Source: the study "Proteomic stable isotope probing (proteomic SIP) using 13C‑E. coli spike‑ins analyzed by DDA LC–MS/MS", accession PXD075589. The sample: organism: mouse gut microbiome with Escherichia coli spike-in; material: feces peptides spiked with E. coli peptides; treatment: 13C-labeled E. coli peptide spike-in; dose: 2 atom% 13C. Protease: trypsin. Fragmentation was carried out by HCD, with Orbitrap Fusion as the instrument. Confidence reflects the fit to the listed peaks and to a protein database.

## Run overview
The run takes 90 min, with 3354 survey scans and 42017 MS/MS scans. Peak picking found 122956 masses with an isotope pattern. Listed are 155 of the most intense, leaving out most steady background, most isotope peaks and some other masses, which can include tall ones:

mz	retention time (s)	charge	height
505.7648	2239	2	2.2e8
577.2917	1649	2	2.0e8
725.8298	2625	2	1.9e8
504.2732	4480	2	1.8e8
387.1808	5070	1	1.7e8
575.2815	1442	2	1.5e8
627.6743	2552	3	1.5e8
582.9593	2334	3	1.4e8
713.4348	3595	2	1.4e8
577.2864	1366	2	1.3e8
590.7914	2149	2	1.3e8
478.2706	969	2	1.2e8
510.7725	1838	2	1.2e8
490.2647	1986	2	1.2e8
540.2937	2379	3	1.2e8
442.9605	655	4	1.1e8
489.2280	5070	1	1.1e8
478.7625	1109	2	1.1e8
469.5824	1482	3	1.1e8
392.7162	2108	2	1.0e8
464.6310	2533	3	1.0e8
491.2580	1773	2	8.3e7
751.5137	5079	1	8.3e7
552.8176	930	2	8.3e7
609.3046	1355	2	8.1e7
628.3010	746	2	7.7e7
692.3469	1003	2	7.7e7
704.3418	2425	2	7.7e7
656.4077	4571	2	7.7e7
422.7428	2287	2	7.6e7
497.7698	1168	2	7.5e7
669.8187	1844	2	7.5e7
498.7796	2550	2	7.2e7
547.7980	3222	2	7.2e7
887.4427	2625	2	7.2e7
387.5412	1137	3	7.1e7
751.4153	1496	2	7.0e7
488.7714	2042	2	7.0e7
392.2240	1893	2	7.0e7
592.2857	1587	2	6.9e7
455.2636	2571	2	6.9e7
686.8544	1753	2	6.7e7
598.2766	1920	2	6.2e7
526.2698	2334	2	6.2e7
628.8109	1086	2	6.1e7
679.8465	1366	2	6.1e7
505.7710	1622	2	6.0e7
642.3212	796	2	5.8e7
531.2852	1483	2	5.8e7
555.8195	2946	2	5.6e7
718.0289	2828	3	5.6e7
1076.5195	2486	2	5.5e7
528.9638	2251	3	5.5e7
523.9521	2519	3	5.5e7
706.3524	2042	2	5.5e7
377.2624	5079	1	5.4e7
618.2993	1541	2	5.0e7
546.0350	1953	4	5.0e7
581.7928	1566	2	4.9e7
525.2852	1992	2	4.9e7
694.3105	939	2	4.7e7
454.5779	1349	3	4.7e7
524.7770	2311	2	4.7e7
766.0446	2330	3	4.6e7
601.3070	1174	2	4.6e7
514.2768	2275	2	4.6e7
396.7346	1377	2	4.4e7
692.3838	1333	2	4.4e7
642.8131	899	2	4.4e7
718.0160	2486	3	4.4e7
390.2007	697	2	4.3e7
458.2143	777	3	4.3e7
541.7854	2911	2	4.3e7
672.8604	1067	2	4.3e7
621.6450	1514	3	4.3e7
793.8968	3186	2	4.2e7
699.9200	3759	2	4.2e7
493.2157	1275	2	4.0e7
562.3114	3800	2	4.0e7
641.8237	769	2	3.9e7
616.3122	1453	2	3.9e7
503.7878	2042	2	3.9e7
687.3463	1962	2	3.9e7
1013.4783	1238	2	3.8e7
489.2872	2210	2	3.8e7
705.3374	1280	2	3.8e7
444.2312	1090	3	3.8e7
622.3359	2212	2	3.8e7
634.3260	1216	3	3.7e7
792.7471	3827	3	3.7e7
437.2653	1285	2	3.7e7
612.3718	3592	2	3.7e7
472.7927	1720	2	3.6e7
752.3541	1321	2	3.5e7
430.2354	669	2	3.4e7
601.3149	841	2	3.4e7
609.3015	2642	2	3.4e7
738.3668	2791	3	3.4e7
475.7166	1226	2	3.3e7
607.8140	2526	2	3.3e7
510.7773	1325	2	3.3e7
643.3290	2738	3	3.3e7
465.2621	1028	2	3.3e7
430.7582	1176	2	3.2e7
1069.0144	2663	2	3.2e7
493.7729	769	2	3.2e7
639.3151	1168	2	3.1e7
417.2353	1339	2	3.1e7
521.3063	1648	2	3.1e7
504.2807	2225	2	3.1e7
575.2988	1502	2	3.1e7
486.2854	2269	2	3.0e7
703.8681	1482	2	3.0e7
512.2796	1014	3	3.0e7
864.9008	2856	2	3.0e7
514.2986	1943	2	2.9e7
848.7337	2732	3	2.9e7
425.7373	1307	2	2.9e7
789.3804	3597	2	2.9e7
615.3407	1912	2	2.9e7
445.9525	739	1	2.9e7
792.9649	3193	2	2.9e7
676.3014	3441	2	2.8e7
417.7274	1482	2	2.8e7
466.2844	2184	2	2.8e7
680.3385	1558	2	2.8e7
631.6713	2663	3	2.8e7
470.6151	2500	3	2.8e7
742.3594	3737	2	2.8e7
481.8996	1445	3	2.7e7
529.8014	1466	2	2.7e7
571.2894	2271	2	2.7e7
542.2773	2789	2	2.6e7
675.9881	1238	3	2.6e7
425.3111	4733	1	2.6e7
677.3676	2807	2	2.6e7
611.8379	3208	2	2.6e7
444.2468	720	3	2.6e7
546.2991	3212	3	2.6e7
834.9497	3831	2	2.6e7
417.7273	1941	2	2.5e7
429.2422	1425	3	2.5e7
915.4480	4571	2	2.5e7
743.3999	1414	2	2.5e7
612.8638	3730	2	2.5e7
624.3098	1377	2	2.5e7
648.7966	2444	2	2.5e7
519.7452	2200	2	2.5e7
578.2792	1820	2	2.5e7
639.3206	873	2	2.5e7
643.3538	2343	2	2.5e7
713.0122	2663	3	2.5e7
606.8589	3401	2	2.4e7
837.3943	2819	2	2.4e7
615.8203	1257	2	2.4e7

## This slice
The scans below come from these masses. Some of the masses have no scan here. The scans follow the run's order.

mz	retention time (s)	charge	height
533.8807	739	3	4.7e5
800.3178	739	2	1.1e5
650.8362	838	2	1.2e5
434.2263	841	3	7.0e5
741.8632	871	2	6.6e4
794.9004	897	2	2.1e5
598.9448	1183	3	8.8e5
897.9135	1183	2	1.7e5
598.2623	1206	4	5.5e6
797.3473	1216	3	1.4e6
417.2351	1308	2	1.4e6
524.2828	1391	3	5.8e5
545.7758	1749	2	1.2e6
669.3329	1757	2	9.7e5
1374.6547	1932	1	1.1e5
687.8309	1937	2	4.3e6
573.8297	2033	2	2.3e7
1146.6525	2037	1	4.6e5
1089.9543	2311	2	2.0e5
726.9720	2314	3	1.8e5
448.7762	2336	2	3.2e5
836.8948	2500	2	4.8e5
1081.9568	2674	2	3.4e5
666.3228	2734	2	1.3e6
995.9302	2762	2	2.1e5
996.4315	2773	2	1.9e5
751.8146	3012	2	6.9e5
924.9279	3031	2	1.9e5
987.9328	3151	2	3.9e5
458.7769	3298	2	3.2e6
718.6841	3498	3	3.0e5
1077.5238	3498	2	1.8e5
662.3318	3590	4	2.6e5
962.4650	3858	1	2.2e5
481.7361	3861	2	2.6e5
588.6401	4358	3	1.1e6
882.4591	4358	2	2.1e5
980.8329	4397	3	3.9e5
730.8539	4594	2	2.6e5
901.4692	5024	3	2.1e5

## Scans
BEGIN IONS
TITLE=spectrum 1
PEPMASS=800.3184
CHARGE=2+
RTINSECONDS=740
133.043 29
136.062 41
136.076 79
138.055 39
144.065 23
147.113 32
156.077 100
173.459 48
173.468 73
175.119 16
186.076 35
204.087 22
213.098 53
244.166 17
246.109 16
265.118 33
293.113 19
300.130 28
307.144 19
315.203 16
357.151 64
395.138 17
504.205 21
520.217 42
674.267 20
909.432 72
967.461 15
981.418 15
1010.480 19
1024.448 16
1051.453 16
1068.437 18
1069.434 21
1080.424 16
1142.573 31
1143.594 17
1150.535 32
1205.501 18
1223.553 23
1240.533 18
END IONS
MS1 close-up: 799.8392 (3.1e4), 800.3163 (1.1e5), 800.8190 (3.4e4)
Peak annotations:
y1 +H: 156.077
y2 +G: 213.098
y3 +S: 300.130
y4 +G: 357.151
y5 +Y: 520.217
y9: 981.418
y10 +S: 1068.437
y11 +H: 1205.501
b3 +YAC(+57.02): 395.138
b9: 1080.424
y12-H2O²⁺: 674.267
imm C(cam): 133.043
imm Y: 136.076
y10+i: 1069.434
Putative peptide: YAC(+57.02)HSTC(+57.02)SIYGSGH
Conf.: firm

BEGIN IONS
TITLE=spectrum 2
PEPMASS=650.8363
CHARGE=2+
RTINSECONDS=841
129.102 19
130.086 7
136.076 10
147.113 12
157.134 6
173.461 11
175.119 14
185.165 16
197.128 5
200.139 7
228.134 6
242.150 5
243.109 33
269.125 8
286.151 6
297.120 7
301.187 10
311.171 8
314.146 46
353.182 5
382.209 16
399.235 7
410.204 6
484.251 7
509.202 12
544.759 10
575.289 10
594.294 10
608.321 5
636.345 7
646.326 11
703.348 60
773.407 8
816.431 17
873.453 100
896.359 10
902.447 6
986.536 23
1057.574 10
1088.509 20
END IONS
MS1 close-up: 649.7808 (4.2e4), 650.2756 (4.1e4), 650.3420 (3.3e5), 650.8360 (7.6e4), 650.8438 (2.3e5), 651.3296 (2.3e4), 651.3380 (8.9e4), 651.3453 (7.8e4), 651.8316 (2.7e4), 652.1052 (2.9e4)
Peak annotations:
y1 +R: 175.119
y5: 636.345
y6 +H: 773.407
y7 +E: 902.447
y9 +GE: 1088.509
y9²⁺: 544.759
y10²⁺ +V: 594.294
a2: 185.165
imm Y: 136.076
Putative peptide: IVGEEHYQVAR
Conf.: firm

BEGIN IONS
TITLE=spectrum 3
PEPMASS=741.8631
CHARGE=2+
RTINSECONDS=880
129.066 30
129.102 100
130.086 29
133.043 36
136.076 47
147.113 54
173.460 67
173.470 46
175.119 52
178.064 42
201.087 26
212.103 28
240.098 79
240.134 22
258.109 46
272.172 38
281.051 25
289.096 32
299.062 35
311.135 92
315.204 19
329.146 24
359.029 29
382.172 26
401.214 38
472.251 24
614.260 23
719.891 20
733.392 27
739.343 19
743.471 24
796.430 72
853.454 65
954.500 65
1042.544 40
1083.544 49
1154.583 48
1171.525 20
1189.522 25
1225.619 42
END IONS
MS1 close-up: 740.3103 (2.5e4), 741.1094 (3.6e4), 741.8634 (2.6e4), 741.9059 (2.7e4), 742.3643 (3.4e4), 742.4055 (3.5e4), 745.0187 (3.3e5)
Peak annotations:
y1 +R: 175.119
y3 +PE: 401.214
y4 +A: 472.251
y7 +PVQ: 796.430
y8 +G: 853.454
y9 +T: 954.500
y10 +E: 1083.544
y11 +A: 1154.583
y12 +A: 1225.619
b2 +EQ: 258.109
b3 +A: 329.146
b2-H2O: 240.098
b3-H2O: 311.135
b4-H2O: 382.172
int. AE: 201.087
Putative peptide: EQAAETGPVQAPER
Conf.: firm

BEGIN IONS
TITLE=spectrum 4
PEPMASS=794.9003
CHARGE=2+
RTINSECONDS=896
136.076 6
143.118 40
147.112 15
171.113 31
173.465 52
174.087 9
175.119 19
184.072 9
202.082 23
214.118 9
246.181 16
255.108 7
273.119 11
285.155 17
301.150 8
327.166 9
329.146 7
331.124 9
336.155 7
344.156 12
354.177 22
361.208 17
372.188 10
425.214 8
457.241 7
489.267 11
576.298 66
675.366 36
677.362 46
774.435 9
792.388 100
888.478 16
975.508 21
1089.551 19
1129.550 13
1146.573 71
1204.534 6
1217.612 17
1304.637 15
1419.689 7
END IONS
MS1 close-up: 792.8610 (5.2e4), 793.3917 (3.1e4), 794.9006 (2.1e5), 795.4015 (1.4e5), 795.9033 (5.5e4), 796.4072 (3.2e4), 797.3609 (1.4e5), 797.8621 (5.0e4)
Peak annotations:
y1 +K: 147.112
y2 +V: 246.181
y3 +D: 361.208
y4 +Q: 489.267
y5 +S: 576.298
y6 +V: 675.366
y7 +V: 774.435
y8 +N: 888.478
y9 +S: 975.508
y10 +N: 1089.551
y11 +G: 1146.573
y12 +A: 1217.612
y13 +S: 1304.637
b2 +AV: 171.113
b3 +N: 285.155
b4 +S: 372.188
y11-NH3: 1129.550
b4-H2O: 354.177
b5-H2O: 425.214
a2: 143.118
int. NS-CO: 174.087
int. NS-H2O: 184.072
int. NS: 202.082
int. VN: 214.118
int. NSA-H2O: 255.108
int. NSA: 273.119
int. VNS: 301.150
int. SQD: 331.124
Putative peptide: AVNSAGNSNVVSQDVK
Conf.: firm

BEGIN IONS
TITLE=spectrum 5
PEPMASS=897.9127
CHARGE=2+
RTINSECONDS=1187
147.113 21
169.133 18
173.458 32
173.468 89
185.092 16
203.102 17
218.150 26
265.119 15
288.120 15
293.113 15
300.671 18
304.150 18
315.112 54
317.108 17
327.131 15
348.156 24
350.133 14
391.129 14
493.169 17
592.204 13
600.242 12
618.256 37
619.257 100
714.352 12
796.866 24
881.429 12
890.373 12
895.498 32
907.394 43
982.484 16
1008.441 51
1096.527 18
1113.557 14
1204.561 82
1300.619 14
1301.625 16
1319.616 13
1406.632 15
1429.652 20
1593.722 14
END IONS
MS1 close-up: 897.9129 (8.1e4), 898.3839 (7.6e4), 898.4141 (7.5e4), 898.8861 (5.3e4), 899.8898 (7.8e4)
Peak annotations:
y1 +K: 147.113
y2 +A: 218.150
y7: 881.429
y8 +T: 982.484
y9 +N: 1096.527
y11 +GF: 1300.619
y12 +E: 1429.652
y13²⁺ +Y: 796.866
b2 +TT: 203.102
b2-H2O: 185.092
b3-H2O: 348.156
int. YEG: 350.133
y11+i: 1301.625
Putative peptide: TTYEGFNTYNKEEAK
Conf.: firm
Looks chimeric with: GM(+15.99)GESNPVTGNTC(+57.02)DNVK [z=2] - b4 391.129, b6 592.204, y8 907.394, y9 1008.441, y11 1204.561

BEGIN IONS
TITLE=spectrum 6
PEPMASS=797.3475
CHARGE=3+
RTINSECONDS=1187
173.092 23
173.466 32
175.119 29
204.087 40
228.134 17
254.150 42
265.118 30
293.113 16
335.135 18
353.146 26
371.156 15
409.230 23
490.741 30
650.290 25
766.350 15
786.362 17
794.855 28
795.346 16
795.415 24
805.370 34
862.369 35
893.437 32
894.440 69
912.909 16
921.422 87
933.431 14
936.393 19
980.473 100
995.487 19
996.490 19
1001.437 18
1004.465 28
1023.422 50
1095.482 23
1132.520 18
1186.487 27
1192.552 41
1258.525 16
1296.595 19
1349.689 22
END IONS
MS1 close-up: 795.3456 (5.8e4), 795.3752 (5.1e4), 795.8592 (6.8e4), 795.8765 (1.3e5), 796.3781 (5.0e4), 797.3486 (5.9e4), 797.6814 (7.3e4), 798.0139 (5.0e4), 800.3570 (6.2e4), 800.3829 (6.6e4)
Peak annotations:
y1 +R: 175.119
y3 +PH: 409.230
y8: 980.473
y8²⁺: 490.741
y10 +PD: 1192.552
y16²⁺: 921.422
y17²⁺ +C(+57.02): 1001.437
y16-NH3²⁺: 912.909
b4-H2O: 371.156
a2: 173.092
int. PDVSHN: 650.290
Putative peptide: EASTC(+57.02)PDVSHNPDPC(+57.02)SLNPHR
Conf.: good

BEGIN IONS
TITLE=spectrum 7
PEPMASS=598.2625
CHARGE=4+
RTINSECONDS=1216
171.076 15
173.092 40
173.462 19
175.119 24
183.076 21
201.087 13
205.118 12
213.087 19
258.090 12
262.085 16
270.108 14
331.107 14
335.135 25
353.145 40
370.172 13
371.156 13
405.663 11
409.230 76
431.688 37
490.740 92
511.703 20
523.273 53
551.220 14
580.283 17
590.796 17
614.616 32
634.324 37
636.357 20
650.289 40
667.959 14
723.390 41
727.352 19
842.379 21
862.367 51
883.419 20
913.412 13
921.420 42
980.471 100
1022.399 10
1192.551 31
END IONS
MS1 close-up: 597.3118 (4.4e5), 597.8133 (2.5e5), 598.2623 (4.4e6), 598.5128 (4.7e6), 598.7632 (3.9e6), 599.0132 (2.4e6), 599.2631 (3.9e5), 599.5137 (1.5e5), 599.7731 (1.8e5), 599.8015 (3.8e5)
Same neutral mass as scan 6, in a different charge state and at about the same time. Recurring here: that scan's y1, y3, y8, y8²⁺, y10 and y16²⁺.
Peak annotations:
y1 +R: 175.119
y3 +PH: 409.230
y3²⁺: 205.118
y4 +N: 523.273
y5 +L: 636.357
y6 +S: 723.390
y7 +C(+57.02): 883.419
y8 +P: 980.471
y8²⁺: 490.740
y10 +PD: 1192.551
y16²⁺: 921.420
y16³⁺: 614.616
y17³⁺ +C(+57.02): 667.959
b2 +EA: 201.087
b2-H2O: 183.076
b3-H2O: 270.108
b4-H2O: 371.156
a2: 173.092
int. PD: 213.087
int. C(+57.02)P: 258.090
int. TC(+57.02): 262.085
int. PDVSHN: 650.289
Putative peptide: EASTC(+57.02)PDVSHNPDPC(+57.02)SLNPHR
Conf.: firm

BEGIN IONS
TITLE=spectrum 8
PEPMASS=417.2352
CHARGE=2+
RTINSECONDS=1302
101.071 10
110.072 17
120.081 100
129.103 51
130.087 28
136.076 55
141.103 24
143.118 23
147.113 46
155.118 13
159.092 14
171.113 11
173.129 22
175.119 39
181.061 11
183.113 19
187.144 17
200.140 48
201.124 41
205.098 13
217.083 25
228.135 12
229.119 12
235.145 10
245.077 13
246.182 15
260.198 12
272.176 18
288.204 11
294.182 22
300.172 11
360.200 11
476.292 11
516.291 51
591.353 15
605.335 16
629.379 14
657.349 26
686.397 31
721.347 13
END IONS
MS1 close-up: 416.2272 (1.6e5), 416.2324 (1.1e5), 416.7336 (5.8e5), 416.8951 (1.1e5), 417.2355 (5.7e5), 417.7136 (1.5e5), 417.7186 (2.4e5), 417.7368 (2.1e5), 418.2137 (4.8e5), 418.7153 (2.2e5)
Peak annotations:
y1 +R: 175.119
y3 +QG: 360.200
y5 +GV: 516.291
y6 +L: 629.379
y7 +G: 686.397
b2 +FG: 205.098
b3-H2O: 300.172
int. GLG: 228.135
imm Q: 101.071
imm F: 120.081
Putative peptide: FGLGVQGR
Conf.: firm

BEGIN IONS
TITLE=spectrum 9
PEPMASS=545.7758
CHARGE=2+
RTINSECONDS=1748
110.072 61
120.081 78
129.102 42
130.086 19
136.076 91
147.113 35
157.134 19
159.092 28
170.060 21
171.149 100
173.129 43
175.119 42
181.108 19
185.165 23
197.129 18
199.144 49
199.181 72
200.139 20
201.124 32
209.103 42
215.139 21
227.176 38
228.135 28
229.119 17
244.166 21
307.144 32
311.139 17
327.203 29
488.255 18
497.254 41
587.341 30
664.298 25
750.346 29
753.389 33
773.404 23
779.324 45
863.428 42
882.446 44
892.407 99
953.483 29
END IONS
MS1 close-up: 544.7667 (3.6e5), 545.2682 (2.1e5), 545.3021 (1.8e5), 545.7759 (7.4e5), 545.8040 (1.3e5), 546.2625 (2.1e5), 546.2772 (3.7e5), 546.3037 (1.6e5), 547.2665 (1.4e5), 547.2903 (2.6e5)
Peak annotations:
y1 +K: 147.113
y2 +C(+57.02): 307.144
y5 +IDE: 664.298
y6 +D: 779.324
y7 +I: 892.407
b2 +VV: 199.144
y1-H2O: 129.102
y1-NH3: 130.086
a2: 171.149
Putative peptide: VVIDIDEC(+57.02)K
Conf.: firm

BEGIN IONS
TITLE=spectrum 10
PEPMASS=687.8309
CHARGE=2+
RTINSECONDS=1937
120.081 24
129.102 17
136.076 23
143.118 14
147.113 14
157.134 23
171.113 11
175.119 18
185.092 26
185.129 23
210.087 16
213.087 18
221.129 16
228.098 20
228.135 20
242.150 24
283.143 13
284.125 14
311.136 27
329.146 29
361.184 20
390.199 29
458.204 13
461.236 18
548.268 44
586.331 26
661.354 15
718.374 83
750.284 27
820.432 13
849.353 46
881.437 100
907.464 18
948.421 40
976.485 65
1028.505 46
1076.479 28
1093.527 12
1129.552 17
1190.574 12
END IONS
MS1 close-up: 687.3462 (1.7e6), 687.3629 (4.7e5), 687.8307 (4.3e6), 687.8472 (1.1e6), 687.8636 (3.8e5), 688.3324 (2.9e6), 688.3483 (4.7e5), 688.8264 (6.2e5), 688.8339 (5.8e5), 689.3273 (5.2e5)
Peak annotations:
y1 +K: 147.113
y3 +NE: 390.199
y4 +A: 461.236
y5 +S: 548.268
y6 +L: 661.354
y7 +G: 718.374
y8 +Y: 881.437
y9 +F: 1028.505
y10 +T: 1129.552
y1-H2O: 129.102
b3-H2O: 228.098
b4-H2O: 329.146
int. GL-CO: 143.118
int. GL: 171.113
imm F: 120.081
imm Y: 136.076
Putative peptide: GSTTFYGLSANEK
Conf.: firm

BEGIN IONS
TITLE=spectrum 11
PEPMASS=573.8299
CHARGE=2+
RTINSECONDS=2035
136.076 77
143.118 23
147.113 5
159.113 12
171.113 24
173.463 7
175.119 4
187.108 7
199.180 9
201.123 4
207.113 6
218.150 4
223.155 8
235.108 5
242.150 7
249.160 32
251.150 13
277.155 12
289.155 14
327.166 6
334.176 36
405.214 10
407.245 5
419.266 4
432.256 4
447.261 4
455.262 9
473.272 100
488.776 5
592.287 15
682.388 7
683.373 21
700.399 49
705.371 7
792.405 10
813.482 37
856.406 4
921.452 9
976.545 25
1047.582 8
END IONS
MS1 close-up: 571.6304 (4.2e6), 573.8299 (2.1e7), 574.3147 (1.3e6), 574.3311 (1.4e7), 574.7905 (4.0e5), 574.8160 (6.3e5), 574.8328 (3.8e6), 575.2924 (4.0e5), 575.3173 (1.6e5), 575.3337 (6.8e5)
Peak annotations:
y1 +K: 147.113
y2 +A: 218.150
y5 +PGT: 473.272
y7 +QV: 700.399
y8 +L: 813.482
y8²⁺: 407.245
y9 +Y: 976.545
y9²⁺: 488.776
y10 +A: 1047.582
b2 +VA: 171.113
b3 +Y: 334.176
b4 +L: 447.261
y2-NH3: 201.123
y5-H2O: 455.262
y7-H2O: 682.388
y7-NH3: 683.373
a2: 143.118
a4: 419.266
int. AY-CO: 207.113
int. AY: 235.108
int. LQ: 242.150
int. YL-CO: 249.160
int. YL: 277.155
int. PGTA: 327.166
int. YLQ: 405.214
imm Y: 136.076
Putative peptide: VAYLQVPGTAK
Conf.: firm

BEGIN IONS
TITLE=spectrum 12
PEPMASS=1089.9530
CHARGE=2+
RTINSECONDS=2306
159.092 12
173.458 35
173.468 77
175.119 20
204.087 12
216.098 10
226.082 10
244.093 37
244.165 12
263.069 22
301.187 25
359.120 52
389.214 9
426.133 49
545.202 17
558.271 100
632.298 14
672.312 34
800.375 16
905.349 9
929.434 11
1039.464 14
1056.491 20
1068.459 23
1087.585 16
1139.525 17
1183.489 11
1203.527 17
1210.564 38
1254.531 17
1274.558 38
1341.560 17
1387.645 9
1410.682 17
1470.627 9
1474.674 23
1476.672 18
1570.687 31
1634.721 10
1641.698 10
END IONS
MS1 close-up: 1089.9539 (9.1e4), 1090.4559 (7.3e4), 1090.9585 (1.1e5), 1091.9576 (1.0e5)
Peak annotations:
y2 +PK: 244.165
y3 +G: 301.187
y5 +PC(+57.02): 558.271
y6 +N: 672.312
y7 +Q: 800.375
y9 +QQ: 1056.491
y10 +M(+15.99): 1203.527
y11 +A: 1274.558
y12 +L: 1387.645
y13 +S: 1474.674
y14 +C(+57.02): 1634.721
b2 +NE: 244.093
b3 +D: 359.120
b4 +W: 545.202
b7 +C(+57.02)SL: 905.349
y9-NH3: 1039.464
y10-CH4SO: 1139.525
y11-CH4SO: 1210.564
y13-CH4SO: 1410.682
b2-H2O: 226.082
a2: 216.098
imm W: 159.092
Putative peptide: NEDWC(+57.02)SLAM(+15.99)QQQNPC(+57.02)GPK
Conf.: firm

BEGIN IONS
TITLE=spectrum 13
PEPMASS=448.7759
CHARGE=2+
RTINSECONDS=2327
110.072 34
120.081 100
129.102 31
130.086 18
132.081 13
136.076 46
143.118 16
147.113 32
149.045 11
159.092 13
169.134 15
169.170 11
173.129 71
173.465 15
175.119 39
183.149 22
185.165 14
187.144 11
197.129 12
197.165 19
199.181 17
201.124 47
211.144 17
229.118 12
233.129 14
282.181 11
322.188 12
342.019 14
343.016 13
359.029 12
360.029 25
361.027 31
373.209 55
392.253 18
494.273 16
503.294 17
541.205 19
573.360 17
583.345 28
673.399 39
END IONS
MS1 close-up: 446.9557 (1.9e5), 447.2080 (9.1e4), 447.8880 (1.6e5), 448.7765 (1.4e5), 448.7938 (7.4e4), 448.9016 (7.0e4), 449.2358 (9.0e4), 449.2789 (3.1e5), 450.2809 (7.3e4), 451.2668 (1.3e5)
Peak annotations:
y1 +K: 147.113
y3 +EP: 373.209
y5 +PI: 583.345
b2 +LS: 201.124
y1-H2O: 129.102
y1-NH3: 130.086
a2: 173.129
Putative peptide: LSIPIEPK
Conf.: good

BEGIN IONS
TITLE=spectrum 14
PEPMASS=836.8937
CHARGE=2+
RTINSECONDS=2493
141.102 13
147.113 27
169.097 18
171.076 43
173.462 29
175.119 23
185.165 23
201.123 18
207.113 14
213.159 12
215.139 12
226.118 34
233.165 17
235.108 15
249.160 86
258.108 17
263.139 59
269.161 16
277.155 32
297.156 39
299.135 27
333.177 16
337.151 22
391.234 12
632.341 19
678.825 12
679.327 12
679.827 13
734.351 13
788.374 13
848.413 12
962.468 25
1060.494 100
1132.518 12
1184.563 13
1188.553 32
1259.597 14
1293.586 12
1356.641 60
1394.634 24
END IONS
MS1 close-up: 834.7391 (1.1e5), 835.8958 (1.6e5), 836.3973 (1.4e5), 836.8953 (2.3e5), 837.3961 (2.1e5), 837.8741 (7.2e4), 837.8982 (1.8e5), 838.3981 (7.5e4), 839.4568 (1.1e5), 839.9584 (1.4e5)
Peak annotations:
y1 +K: 147.113
y3 +AD: 333.177
y5 +WL: 632.341
y7 +TD: 848.413
y9 +PD: 1060.494
y11 +GA: 1188.553
y12 +A: 1259.597
y13 +P: 1356.641
y13²⁺: 678.825
b2-H2O: 171.076
b3-H2O: 299.135
int. PAG: 226.118
int. QPA: 297.156
y13²⁺+i: 679.327
y13²⁺+2i: 679.827
Putative peptide: STQPAGAPDTDWLADK
Conf.: firm

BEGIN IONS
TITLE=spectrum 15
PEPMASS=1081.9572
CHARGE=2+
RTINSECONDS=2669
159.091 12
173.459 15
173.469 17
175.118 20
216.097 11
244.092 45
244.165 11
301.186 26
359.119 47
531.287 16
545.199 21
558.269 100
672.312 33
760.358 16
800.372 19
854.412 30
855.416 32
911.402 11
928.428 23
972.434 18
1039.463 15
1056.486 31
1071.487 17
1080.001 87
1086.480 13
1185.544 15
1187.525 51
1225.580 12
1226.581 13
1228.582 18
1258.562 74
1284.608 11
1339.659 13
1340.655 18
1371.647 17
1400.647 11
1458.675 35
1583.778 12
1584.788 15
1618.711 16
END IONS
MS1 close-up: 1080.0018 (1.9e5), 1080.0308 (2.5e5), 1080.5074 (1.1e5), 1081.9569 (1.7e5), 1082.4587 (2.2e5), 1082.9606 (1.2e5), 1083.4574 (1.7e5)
Compared with scan 12, the neutral mass is about 15.99 Da lighter. Shared peaks include scan 12's b3, b4, y2, y3, y5, y6, y7 and y9. Shifted by that mass: that scan's y10 to 1187.525, y11 to 1258.562, y12 to 1371.647, y13 to 1458.675, y14 to 1618.711.
Peak annotations:
y2 +PK: 244.165
y3 +G: 301.186
y5 +PC(+57.02): 558.269
y6 +N: 672.312
y7 +Q: 800.372
y8 +Q: 928.428
y9 +Q: 1056.486
y10 +M: 1187.525
y11 +A: 1258.562
y12 +L: 1371.647
y13 +S: 1458.675
y14 +C(+57.02): 1618.711
b2 +NE: 244.092
b3 +D: 359.119
b4 +W: 545.199
y8-NH3: 911.402
y9-NH3: 1039.463
a2: 216.097
imm W: 159.091
Putative peptide: NEDWC(+57.02)SLAMQQQNPC(+57.02)GPK
Conf.: firm

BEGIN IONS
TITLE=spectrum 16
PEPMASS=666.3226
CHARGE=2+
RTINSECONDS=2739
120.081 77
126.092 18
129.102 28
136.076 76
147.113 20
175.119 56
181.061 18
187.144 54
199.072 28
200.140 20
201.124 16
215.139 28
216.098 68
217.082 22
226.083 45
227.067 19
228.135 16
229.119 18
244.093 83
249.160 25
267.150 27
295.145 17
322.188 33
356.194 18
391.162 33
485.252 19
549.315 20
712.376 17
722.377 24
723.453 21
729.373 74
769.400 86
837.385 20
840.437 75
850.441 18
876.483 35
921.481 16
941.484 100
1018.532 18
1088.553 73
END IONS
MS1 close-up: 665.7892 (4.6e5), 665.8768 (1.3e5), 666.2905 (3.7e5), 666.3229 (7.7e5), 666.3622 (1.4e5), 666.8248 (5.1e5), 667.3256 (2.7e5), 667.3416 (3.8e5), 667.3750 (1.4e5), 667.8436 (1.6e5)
Peak annotations:
y1 +R: 175.119
y2 +F: 322.188
y4 +VQ: 549.315
y5 +Y: 712.376
y6 +G: 769.400
y7 +A: 840.437
y8 +T: 941.484
y9 +F: 1088.553
b2 +NE: 244.093
b3 +F: 391.162
b2-H2O: 226.083
b2-NH3: 227.067
a2: 216.098
int. VQ-CO: 200.140
int. VQ: 228.135
imm F: 120.081
imm Y: 136.076
Putative peptide: NEFTAGYVQFR
Conf.: firm

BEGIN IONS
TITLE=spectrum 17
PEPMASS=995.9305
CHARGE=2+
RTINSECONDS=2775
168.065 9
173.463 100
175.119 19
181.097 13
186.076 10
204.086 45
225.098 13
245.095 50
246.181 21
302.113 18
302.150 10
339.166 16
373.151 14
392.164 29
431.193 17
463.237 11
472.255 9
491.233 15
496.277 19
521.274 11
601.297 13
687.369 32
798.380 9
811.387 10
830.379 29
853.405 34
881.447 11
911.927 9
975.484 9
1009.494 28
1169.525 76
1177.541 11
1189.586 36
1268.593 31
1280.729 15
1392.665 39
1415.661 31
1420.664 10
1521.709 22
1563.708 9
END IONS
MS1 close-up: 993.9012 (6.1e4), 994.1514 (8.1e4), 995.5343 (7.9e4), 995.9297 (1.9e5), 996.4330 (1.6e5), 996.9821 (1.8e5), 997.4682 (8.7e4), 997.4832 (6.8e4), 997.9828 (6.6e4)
Peak annotations:
y2 +VK: 246.181
y4 +SY: 496.277
y7 +NQD: 853.405
y9 +GV: 1009.494
y10 +C(+57.02): 1169.525
y11 +V: 1268.593
y12 +F: 1415.661
y14²⁺ +PM(+15.99): 830.379
y14-CH4SO²⁺: 798.380
int. PM(+15.99)F: 392.164
int. PM(+15.99)FV: 491.233
Putative peptide: DDTPM(+15.99)FVC(+57.02)GVNQDSYVK
Conf.: firm

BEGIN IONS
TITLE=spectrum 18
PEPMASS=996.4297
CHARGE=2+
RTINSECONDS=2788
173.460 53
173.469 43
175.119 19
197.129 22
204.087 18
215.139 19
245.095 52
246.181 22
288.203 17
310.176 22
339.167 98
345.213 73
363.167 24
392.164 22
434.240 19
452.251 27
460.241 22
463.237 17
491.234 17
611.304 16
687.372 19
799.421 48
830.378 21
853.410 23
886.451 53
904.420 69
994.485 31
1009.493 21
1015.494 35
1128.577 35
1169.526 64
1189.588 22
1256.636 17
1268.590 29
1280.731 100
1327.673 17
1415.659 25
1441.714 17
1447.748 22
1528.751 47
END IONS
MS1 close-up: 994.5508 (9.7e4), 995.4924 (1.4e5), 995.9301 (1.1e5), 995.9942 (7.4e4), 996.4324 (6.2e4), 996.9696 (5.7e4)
Peak annotations:
y2 +VK: 246.181
y5 +DSY: 611.304
y7 +NQ: 853.410
y9 +GV: 1009.493
y10 +C(+57.02): 1169.526
y11 +V: 1268.590
y12 +F: 1415.659
y14²⁺ +PM(+15.99): 830.378
Putative peptide: DDTPM(+15.99)FVC(+57.02)GVNQDSYVK at M+1
Conf.: firm

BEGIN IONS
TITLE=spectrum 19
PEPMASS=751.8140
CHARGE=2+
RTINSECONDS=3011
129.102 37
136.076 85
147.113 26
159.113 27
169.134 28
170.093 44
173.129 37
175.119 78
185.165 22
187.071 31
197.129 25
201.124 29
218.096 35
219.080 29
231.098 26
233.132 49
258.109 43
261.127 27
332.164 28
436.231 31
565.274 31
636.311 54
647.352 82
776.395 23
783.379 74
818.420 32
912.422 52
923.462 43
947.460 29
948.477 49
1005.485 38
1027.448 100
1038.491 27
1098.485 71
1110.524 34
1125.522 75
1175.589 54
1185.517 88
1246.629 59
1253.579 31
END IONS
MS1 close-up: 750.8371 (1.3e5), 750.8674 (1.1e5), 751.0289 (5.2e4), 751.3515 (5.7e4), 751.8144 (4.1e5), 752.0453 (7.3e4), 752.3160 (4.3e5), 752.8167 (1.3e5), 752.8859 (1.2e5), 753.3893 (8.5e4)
Peak annotations:
y1 +R: 175.119
y3 +NF: 436.231
y4 +E: 565.274
y5 +A: 636.311
y6 +F: 783.379
y7 +E: 912.422
y8 +D: 1027.448
y9 +A: 1098.485
y10 +S: 1185.517
b2 +AD: 187.071
Putative peptide: ADMSADEFAENFR
Conf.: firm

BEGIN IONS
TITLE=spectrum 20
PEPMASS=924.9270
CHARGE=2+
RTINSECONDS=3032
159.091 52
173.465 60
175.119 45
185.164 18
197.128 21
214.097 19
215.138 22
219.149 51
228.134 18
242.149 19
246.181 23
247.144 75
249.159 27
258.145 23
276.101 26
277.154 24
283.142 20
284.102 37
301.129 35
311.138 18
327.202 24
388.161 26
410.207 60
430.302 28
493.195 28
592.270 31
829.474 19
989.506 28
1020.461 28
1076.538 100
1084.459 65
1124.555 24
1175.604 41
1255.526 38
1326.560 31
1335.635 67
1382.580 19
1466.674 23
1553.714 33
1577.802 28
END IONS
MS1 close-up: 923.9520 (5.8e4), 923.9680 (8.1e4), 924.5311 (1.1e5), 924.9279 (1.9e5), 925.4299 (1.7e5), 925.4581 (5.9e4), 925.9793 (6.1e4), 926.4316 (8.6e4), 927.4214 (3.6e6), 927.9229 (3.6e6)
Peak annotations:
y4: 493.195
y9: 1084.459
y11 +GN: 1255.526
y12 +A: 1326.560
b2 +VF: 247.144
b3 +Y: 410.207
a2: 219.149
int. LAG: 242.149
int. PDIEH: 592.270
Putative peptide: VFYLAGNPDIEHP(+15.99)ETM
Conf.: fair
Also possible: VFYLAGNPDIEHPETM(+15.99) [speculative]

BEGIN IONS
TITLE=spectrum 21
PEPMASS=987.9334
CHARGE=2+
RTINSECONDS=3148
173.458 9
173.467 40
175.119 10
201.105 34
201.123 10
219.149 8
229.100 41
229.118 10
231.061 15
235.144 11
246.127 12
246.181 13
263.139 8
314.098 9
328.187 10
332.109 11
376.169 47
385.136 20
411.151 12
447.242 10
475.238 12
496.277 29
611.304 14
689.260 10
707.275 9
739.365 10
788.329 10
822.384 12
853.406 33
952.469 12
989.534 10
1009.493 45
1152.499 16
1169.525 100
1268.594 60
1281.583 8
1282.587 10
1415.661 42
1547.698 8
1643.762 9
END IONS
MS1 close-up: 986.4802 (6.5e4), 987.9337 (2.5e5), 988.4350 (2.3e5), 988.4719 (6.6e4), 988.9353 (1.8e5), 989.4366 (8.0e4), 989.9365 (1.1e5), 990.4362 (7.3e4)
Relative to scan 17, this peptide measures about 15.99 Da lighter. The peaks in common include that scan's y2, y4, y7, y9, y10, y11 and y12. Shifted by that mass, divided by the ion's charge: scan 17's y14²⁺ to 822.384.
Peak annotations:
y2 +VK: 246.181
y4 +SY: 496.277
y5 +D: 611.304
y6 +Q: 739.365
y7 +N: 853.406
y8 +V: 952.469
y9 +G: 1009.493
y10 +C(+57.02): 1169.525
y11 +V: 1268.594
y12 +F: 1415.661
y14 +PM: 1643.762
y14²⁺: 822.384
b2 +DD: 231.061
b3 +T: 332.109
b6 +PMF: 707.275
y10-NH3: 1152.499
b3-H2O: 314.098
b4-H2O: 411.151
b6-H2O: 689.260
b7-H2O: 788.329
int. PM-CO: 201.105
int. PM: 229.100
int. YV-CO: 235.144
int. YV: 263.139
int. PMF: 376.169
int. PMFV: 475.238
Putative peptide: DDTPMFVC(+57.02)GVNQDSYVK
Conf.: firm

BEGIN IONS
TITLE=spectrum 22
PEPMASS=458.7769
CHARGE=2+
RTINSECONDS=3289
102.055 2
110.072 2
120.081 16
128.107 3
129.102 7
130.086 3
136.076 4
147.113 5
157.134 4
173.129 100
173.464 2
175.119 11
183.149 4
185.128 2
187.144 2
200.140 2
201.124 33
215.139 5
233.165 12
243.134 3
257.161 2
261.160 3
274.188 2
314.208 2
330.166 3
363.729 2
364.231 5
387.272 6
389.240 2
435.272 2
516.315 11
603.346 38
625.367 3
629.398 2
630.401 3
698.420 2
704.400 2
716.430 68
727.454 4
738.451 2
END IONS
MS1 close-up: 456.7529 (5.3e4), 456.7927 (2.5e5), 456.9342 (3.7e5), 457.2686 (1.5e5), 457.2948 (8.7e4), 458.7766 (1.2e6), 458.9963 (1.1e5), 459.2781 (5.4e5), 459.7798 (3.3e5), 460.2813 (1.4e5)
Peak annotations: none
Putative peptide: no confident match

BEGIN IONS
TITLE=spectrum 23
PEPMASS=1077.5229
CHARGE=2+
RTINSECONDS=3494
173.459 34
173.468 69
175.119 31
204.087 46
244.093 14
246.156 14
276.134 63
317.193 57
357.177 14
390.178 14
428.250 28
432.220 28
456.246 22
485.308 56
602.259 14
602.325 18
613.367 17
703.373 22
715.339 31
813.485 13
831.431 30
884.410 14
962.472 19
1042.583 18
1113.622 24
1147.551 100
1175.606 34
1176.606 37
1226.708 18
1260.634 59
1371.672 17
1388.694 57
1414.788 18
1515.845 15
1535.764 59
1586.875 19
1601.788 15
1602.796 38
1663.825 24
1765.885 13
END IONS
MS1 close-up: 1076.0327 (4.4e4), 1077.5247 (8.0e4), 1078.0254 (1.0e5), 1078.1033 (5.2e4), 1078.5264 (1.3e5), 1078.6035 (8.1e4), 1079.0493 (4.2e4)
Peak annotations:
y1 +R: 175.119
y2 +A: 246.156
y3 +A: 317.193
y4 +D: 432.220
y6 +AV: 602.325
y7 +T: 703.373
y8 +Q: 831.431
y9 +M: 962.472
y11 +AN: 1147.551
y12 +L: 1260.634
y13 +Q: 1388.694
y14 +F: 1535.764
y15 +Q: 1663.825
b2 +FQ: 276.134
b3 +N: 390.178
y13-NH3: 1371.672
b5-NH3: 602.259
int. AVDA: 357.177
Putative peptide: FQNTQFQLANMQTAVDAAR
Conf.: firm

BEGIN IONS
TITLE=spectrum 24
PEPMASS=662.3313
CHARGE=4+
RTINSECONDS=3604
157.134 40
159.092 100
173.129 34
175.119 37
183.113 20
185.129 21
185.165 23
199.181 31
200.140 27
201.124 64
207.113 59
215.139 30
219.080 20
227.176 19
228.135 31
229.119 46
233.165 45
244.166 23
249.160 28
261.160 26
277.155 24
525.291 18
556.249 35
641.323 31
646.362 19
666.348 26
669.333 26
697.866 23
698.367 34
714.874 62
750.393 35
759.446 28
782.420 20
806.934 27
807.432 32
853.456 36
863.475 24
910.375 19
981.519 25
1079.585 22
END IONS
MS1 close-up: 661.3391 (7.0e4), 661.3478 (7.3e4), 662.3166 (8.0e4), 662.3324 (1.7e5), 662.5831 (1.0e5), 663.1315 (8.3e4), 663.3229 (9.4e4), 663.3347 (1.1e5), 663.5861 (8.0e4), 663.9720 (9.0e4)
Peak annotations:
y1 +R: 175.119
y4 +HVN: 525.291
y11²⁺: 666.348
y12²⁺ +P: 714.874
y13²⁺ +A: 750.393
y14²⁺ +I: 806.934
y15²⁺ +I: 863.475
a2: 207.113
imm W: 159.092
y14²⁺+i: 807.432
Putative peptide: AYWEDGAQIIAPHDVNIIDHVNR
Conf.: good

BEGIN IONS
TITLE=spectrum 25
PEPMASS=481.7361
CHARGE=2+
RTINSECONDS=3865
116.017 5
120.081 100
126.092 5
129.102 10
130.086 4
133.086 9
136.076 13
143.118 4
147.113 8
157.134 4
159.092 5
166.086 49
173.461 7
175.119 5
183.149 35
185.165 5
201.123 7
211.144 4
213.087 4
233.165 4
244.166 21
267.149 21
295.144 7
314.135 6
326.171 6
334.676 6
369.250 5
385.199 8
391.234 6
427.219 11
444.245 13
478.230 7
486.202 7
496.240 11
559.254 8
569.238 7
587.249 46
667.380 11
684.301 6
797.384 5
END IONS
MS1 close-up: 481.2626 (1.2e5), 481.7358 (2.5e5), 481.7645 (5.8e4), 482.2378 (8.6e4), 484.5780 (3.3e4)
Peak annotations:
y1 +F: 166.086
b3 +TPD: 314.135
b4 +L: 427.219
b5 +C(+57.02): 587.249
b6 +P: 684.301
b7 +I: 797.384
b5-H2O: 569.238
a5: 559.254
int. PI-CO: 183.149
int. PI: 211.144
int. PD: 213.087
int. PDL: 326.171
int. PDLC(+57.02): 486.202
imm F: 120.081
Putative peptide: TPDLC(+57.02)PIF
Conf.: good

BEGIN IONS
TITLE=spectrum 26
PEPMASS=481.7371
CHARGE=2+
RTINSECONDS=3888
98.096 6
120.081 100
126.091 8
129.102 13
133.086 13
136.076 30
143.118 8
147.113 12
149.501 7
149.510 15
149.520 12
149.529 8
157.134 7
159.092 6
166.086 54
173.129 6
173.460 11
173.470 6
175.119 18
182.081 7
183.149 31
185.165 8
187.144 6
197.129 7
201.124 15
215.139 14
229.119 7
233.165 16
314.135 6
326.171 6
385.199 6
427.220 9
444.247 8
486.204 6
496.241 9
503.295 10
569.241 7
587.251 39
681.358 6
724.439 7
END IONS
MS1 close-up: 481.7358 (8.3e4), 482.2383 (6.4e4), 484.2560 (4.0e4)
Same precursor as scan 25 and at about the same time. Recurring here: scan 25's b3, b4, b5 and y1.
Peak annotations:
y1 +F: 166.086
b3 +TPD: 314.135
b4 +L: 427.220
b5 +C(+57.02): 587.251
b5-H2O: 569.241
int. PDL: 326.171
int. PDLC(+57.02): 486.204
imm F: 120.081
Putative peptide: TPDLC(+57.02)PIF
Conf.: good

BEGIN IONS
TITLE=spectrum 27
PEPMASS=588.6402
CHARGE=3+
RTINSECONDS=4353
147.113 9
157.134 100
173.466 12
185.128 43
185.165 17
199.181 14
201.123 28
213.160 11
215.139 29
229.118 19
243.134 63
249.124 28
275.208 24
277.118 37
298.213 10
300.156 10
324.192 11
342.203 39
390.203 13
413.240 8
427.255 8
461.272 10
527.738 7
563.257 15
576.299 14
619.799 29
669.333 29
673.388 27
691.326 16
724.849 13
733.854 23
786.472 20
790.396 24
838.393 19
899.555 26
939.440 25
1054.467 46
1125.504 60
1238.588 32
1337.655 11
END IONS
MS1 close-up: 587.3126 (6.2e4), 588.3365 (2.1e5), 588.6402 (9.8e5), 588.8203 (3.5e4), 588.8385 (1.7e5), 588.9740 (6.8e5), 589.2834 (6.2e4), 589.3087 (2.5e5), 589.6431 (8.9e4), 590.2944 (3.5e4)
Peak annotations:
y1 +K: 147.113
y2 +K: 275.208
y4 +AD: 461.272
y5 +D: 576.299
y6 +D: 691.326
y7 +F: 838.393
y8 +T: 939.440
y9 +D: 1054.467
y9²⁺: 527.738
y10 +A: 1125.504
y10²⁺: 563.257
y11 +L: 1238.588
y11²⁺: 619.799
y12 +V: 1337.655
y12²⁺: 669.333
y13²⁺ +E: 733.854
y14²⁺ +I: 790.396
b2 +AL: 185.128
b3 +I: 298.213
b4 +E: 427.255
y13-H2O²⁺: 724.849
a2: 157.134
int. VL-CO: 185.165
int. EV-CO: 201.123
int. VL: 213.160
int. IE-CO: 215.139
int. EV: 229.118
int. IE: 243.134
int. TF: 249.124
int. LAD: 300.156
int. IEV-H2O: 324.192
int. IEV: 342.203
int. EVLA: 413.240
Putative peptide: ALIEVLADTFDDADKK
Conf.: firm

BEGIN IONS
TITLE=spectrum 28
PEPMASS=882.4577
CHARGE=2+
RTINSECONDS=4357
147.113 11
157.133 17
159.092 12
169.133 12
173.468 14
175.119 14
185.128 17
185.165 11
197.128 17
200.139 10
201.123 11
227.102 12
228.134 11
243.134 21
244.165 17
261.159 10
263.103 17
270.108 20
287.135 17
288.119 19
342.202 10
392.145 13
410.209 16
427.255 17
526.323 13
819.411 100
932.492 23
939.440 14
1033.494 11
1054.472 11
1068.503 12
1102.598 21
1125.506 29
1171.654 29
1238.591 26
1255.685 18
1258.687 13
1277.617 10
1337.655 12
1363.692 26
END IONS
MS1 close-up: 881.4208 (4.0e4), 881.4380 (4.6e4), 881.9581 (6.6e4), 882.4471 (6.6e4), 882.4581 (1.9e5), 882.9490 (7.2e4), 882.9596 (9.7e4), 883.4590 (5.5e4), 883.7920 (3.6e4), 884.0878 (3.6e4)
Same neutral mass as scan 27, in a different charge state and at about the same time. Recurring here: scan 27's b2, b4, y1, y8, y9, y10, y11 and y12.
Peak annotations:
y1 +K: 147.113
y8: 939.440
y9 +D: 1054.472
y10 +A: 1125.506
y11 +L: 1238.591
y12 +V: 1337.655
b2 +AL: 185.128
b4 +IE: 427.255
b5 +V: 526.323
a2: 157.133
int. ADT-H2O: 270.108
int. ADT: 288.119
int. IEV: 342.202
Putative peptide: ALIEVLADTFDDADKK
Conf.: good

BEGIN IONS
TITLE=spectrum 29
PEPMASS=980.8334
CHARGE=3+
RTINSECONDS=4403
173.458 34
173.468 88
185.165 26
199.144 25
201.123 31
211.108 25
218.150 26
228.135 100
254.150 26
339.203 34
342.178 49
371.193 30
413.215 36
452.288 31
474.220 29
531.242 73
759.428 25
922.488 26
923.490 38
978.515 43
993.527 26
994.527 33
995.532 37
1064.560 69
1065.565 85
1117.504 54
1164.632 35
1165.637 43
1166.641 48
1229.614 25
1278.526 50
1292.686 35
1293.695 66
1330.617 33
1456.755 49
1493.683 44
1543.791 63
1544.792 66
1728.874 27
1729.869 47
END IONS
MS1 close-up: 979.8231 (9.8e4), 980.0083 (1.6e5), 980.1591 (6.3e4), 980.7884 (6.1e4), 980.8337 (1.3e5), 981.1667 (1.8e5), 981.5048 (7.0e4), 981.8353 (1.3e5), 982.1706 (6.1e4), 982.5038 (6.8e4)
Peak annotations:
y4: 474.220
y5 +G: 531.242
y10: 1117.504
y12 +NV: 1330.617
y13 +Y: 1493.683
b2 +VV: 199.144
b5-H2O: 452.288
Putative peptide: VVISAPAGNDLPTIVYNVNEETIGPDDK
Conf.: tentative

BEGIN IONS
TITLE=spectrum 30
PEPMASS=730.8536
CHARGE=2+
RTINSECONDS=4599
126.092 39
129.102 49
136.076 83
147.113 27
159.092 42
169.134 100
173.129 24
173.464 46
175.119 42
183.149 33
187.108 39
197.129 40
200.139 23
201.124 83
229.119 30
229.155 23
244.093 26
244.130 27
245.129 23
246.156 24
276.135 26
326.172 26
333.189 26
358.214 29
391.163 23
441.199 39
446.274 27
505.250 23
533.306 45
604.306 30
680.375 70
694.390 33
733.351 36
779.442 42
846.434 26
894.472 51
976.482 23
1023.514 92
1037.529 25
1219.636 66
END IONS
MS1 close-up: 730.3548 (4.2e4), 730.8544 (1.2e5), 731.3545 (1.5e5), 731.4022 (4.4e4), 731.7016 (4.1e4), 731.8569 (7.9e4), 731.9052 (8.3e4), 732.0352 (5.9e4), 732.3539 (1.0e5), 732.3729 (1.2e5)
Peak annotations:
y1 +K: 147.113
b2 +FQ: 276.135
b3 +D: 391.163
y1-H2O: 129.102
y2-NH3: 187.108
y3-H2O: 333.189
imm Y: 136.076
imm W: 159.092
Putative peptide: FQDLAWYWFGK
Conf.: good

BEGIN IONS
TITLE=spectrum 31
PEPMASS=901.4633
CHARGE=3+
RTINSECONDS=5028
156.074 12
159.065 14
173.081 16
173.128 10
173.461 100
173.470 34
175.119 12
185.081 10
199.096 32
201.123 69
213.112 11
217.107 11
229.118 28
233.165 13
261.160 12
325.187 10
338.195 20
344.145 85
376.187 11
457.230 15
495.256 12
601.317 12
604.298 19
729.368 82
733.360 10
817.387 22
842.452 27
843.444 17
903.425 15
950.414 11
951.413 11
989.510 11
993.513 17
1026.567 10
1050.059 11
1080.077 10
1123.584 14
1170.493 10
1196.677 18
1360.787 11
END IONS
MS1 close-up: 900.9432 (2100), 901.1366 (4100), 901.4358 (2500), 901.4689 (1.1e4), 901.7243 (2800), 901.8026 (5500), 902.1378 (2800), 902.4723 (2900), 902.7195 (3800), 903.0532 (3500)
Peak annotations:
y4: 495.256
y6 +PH: 729.368
y7 +L: 842.452
y11: 1196.677
y18²⁺: 993.513
y20²⁺ +FL: 1123.584
b2 +DL: 229.118
b3 +D: 344.145
b4 +I: 457.230
b5 +F: 604.298
a2: 201.123
int. IF-CO: 233.165
int. IF: 261.160
int. DIF: 376.187
Putative peptide: DLDIFLSIVDMN(+0.98)EGALLLPHFNSK
Conf.: fair

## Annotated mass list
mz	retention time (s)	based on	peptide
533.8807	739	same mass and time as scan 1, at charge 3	YAC(+57.02)HSTC(+57.02)SIYGSGH
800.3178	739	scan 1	YAC(+57.02)HSTC(+57.02)SIYGSGH
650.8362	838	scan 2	IVGEEHYQVAR
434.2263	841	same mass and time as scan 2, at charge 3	IVGEEHYQVAR
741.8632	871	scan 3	EQAAETGPVQAPER
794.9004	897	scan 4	AVNSAGNSNVVSQDVK
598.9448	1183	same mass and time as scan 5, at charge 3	TTYEGFNTYNKEEAK
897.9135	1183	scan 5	TTYEGFNTYNKEEAK
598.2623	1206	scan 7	EASTC(+57.02)PDVSHNPDPC(+57.02)SLNPHR
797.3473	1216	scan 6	EASTC(+57.02)PDVSHNPDPC(+57.02)SLNPHR
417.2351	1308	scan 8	FGLGVQGR
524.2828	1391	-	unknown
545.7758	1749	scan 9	VVIDIDEC(+57.02)K
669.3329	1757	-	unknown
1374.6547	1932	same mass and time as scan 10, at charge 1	GSTTFYGLSANEK
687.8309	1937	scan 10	GSTTFYGLSANEK
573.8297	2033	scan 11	VAYLQVPGTAK
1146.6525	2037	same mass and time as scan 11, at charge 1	VAYLQVPGTAK
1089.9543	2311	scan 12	NEDWC(+57.02)SLAM(+15.99)QQQNPC(+57.02)GPK
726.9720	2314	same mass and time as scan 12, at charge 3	NEDWC(+57.02)SLAM(+15.99)QQQNPC(+57.02)GPK
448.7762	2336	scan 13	LSIPIEPK
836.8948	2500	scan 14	STQPAGAPDTDWLADK
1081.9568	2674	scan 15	NEDWC(+57.02)SLAMQQQNPC(+57.02)GPK
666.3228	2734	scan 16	NEFTAGYVQFR
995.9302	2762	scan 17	DDTPM(+15.99)FVC(+57.02)GVNQDSYVK
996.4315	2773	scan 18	DDTPM(+15.99)FVC(+57.02)GVNQDSYVK at M+1
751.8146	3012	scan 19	ADMSADEFAENFR
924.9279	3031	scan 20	VFYLAGNPDIEHP(+15.99)ETM (site uncertain)
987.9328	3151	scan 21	DDTPMFVC(+57.02)GVNQDSYVK
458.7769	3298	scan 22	unknown
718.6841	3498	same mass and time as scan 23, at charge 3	FQNTQFQLANMQTAVDAAR
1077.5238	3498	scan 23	FQNTQFQLANMQTAVDAAR
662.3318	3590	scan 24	AYWEDGAQIIAPHDVNIIDHVNR
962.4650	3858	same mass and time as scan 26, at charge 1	TPDLC(+57.02)PIF
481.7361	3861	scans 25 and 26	TPDLC(+57.02)PIF
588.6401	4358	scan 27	ALIEVLADTFDDADKK
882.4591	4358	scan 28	ALIEVLADTFDDADKK
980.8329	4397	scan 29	VVISAPAGNDLPTIVYNVNEETIGPDDK (uncertain)
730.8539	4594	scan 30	FQDLAWYWFGK
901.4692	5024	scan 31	DLDIFLSIVDMN(+0.98)EGALLLPHFNSK (uncertain)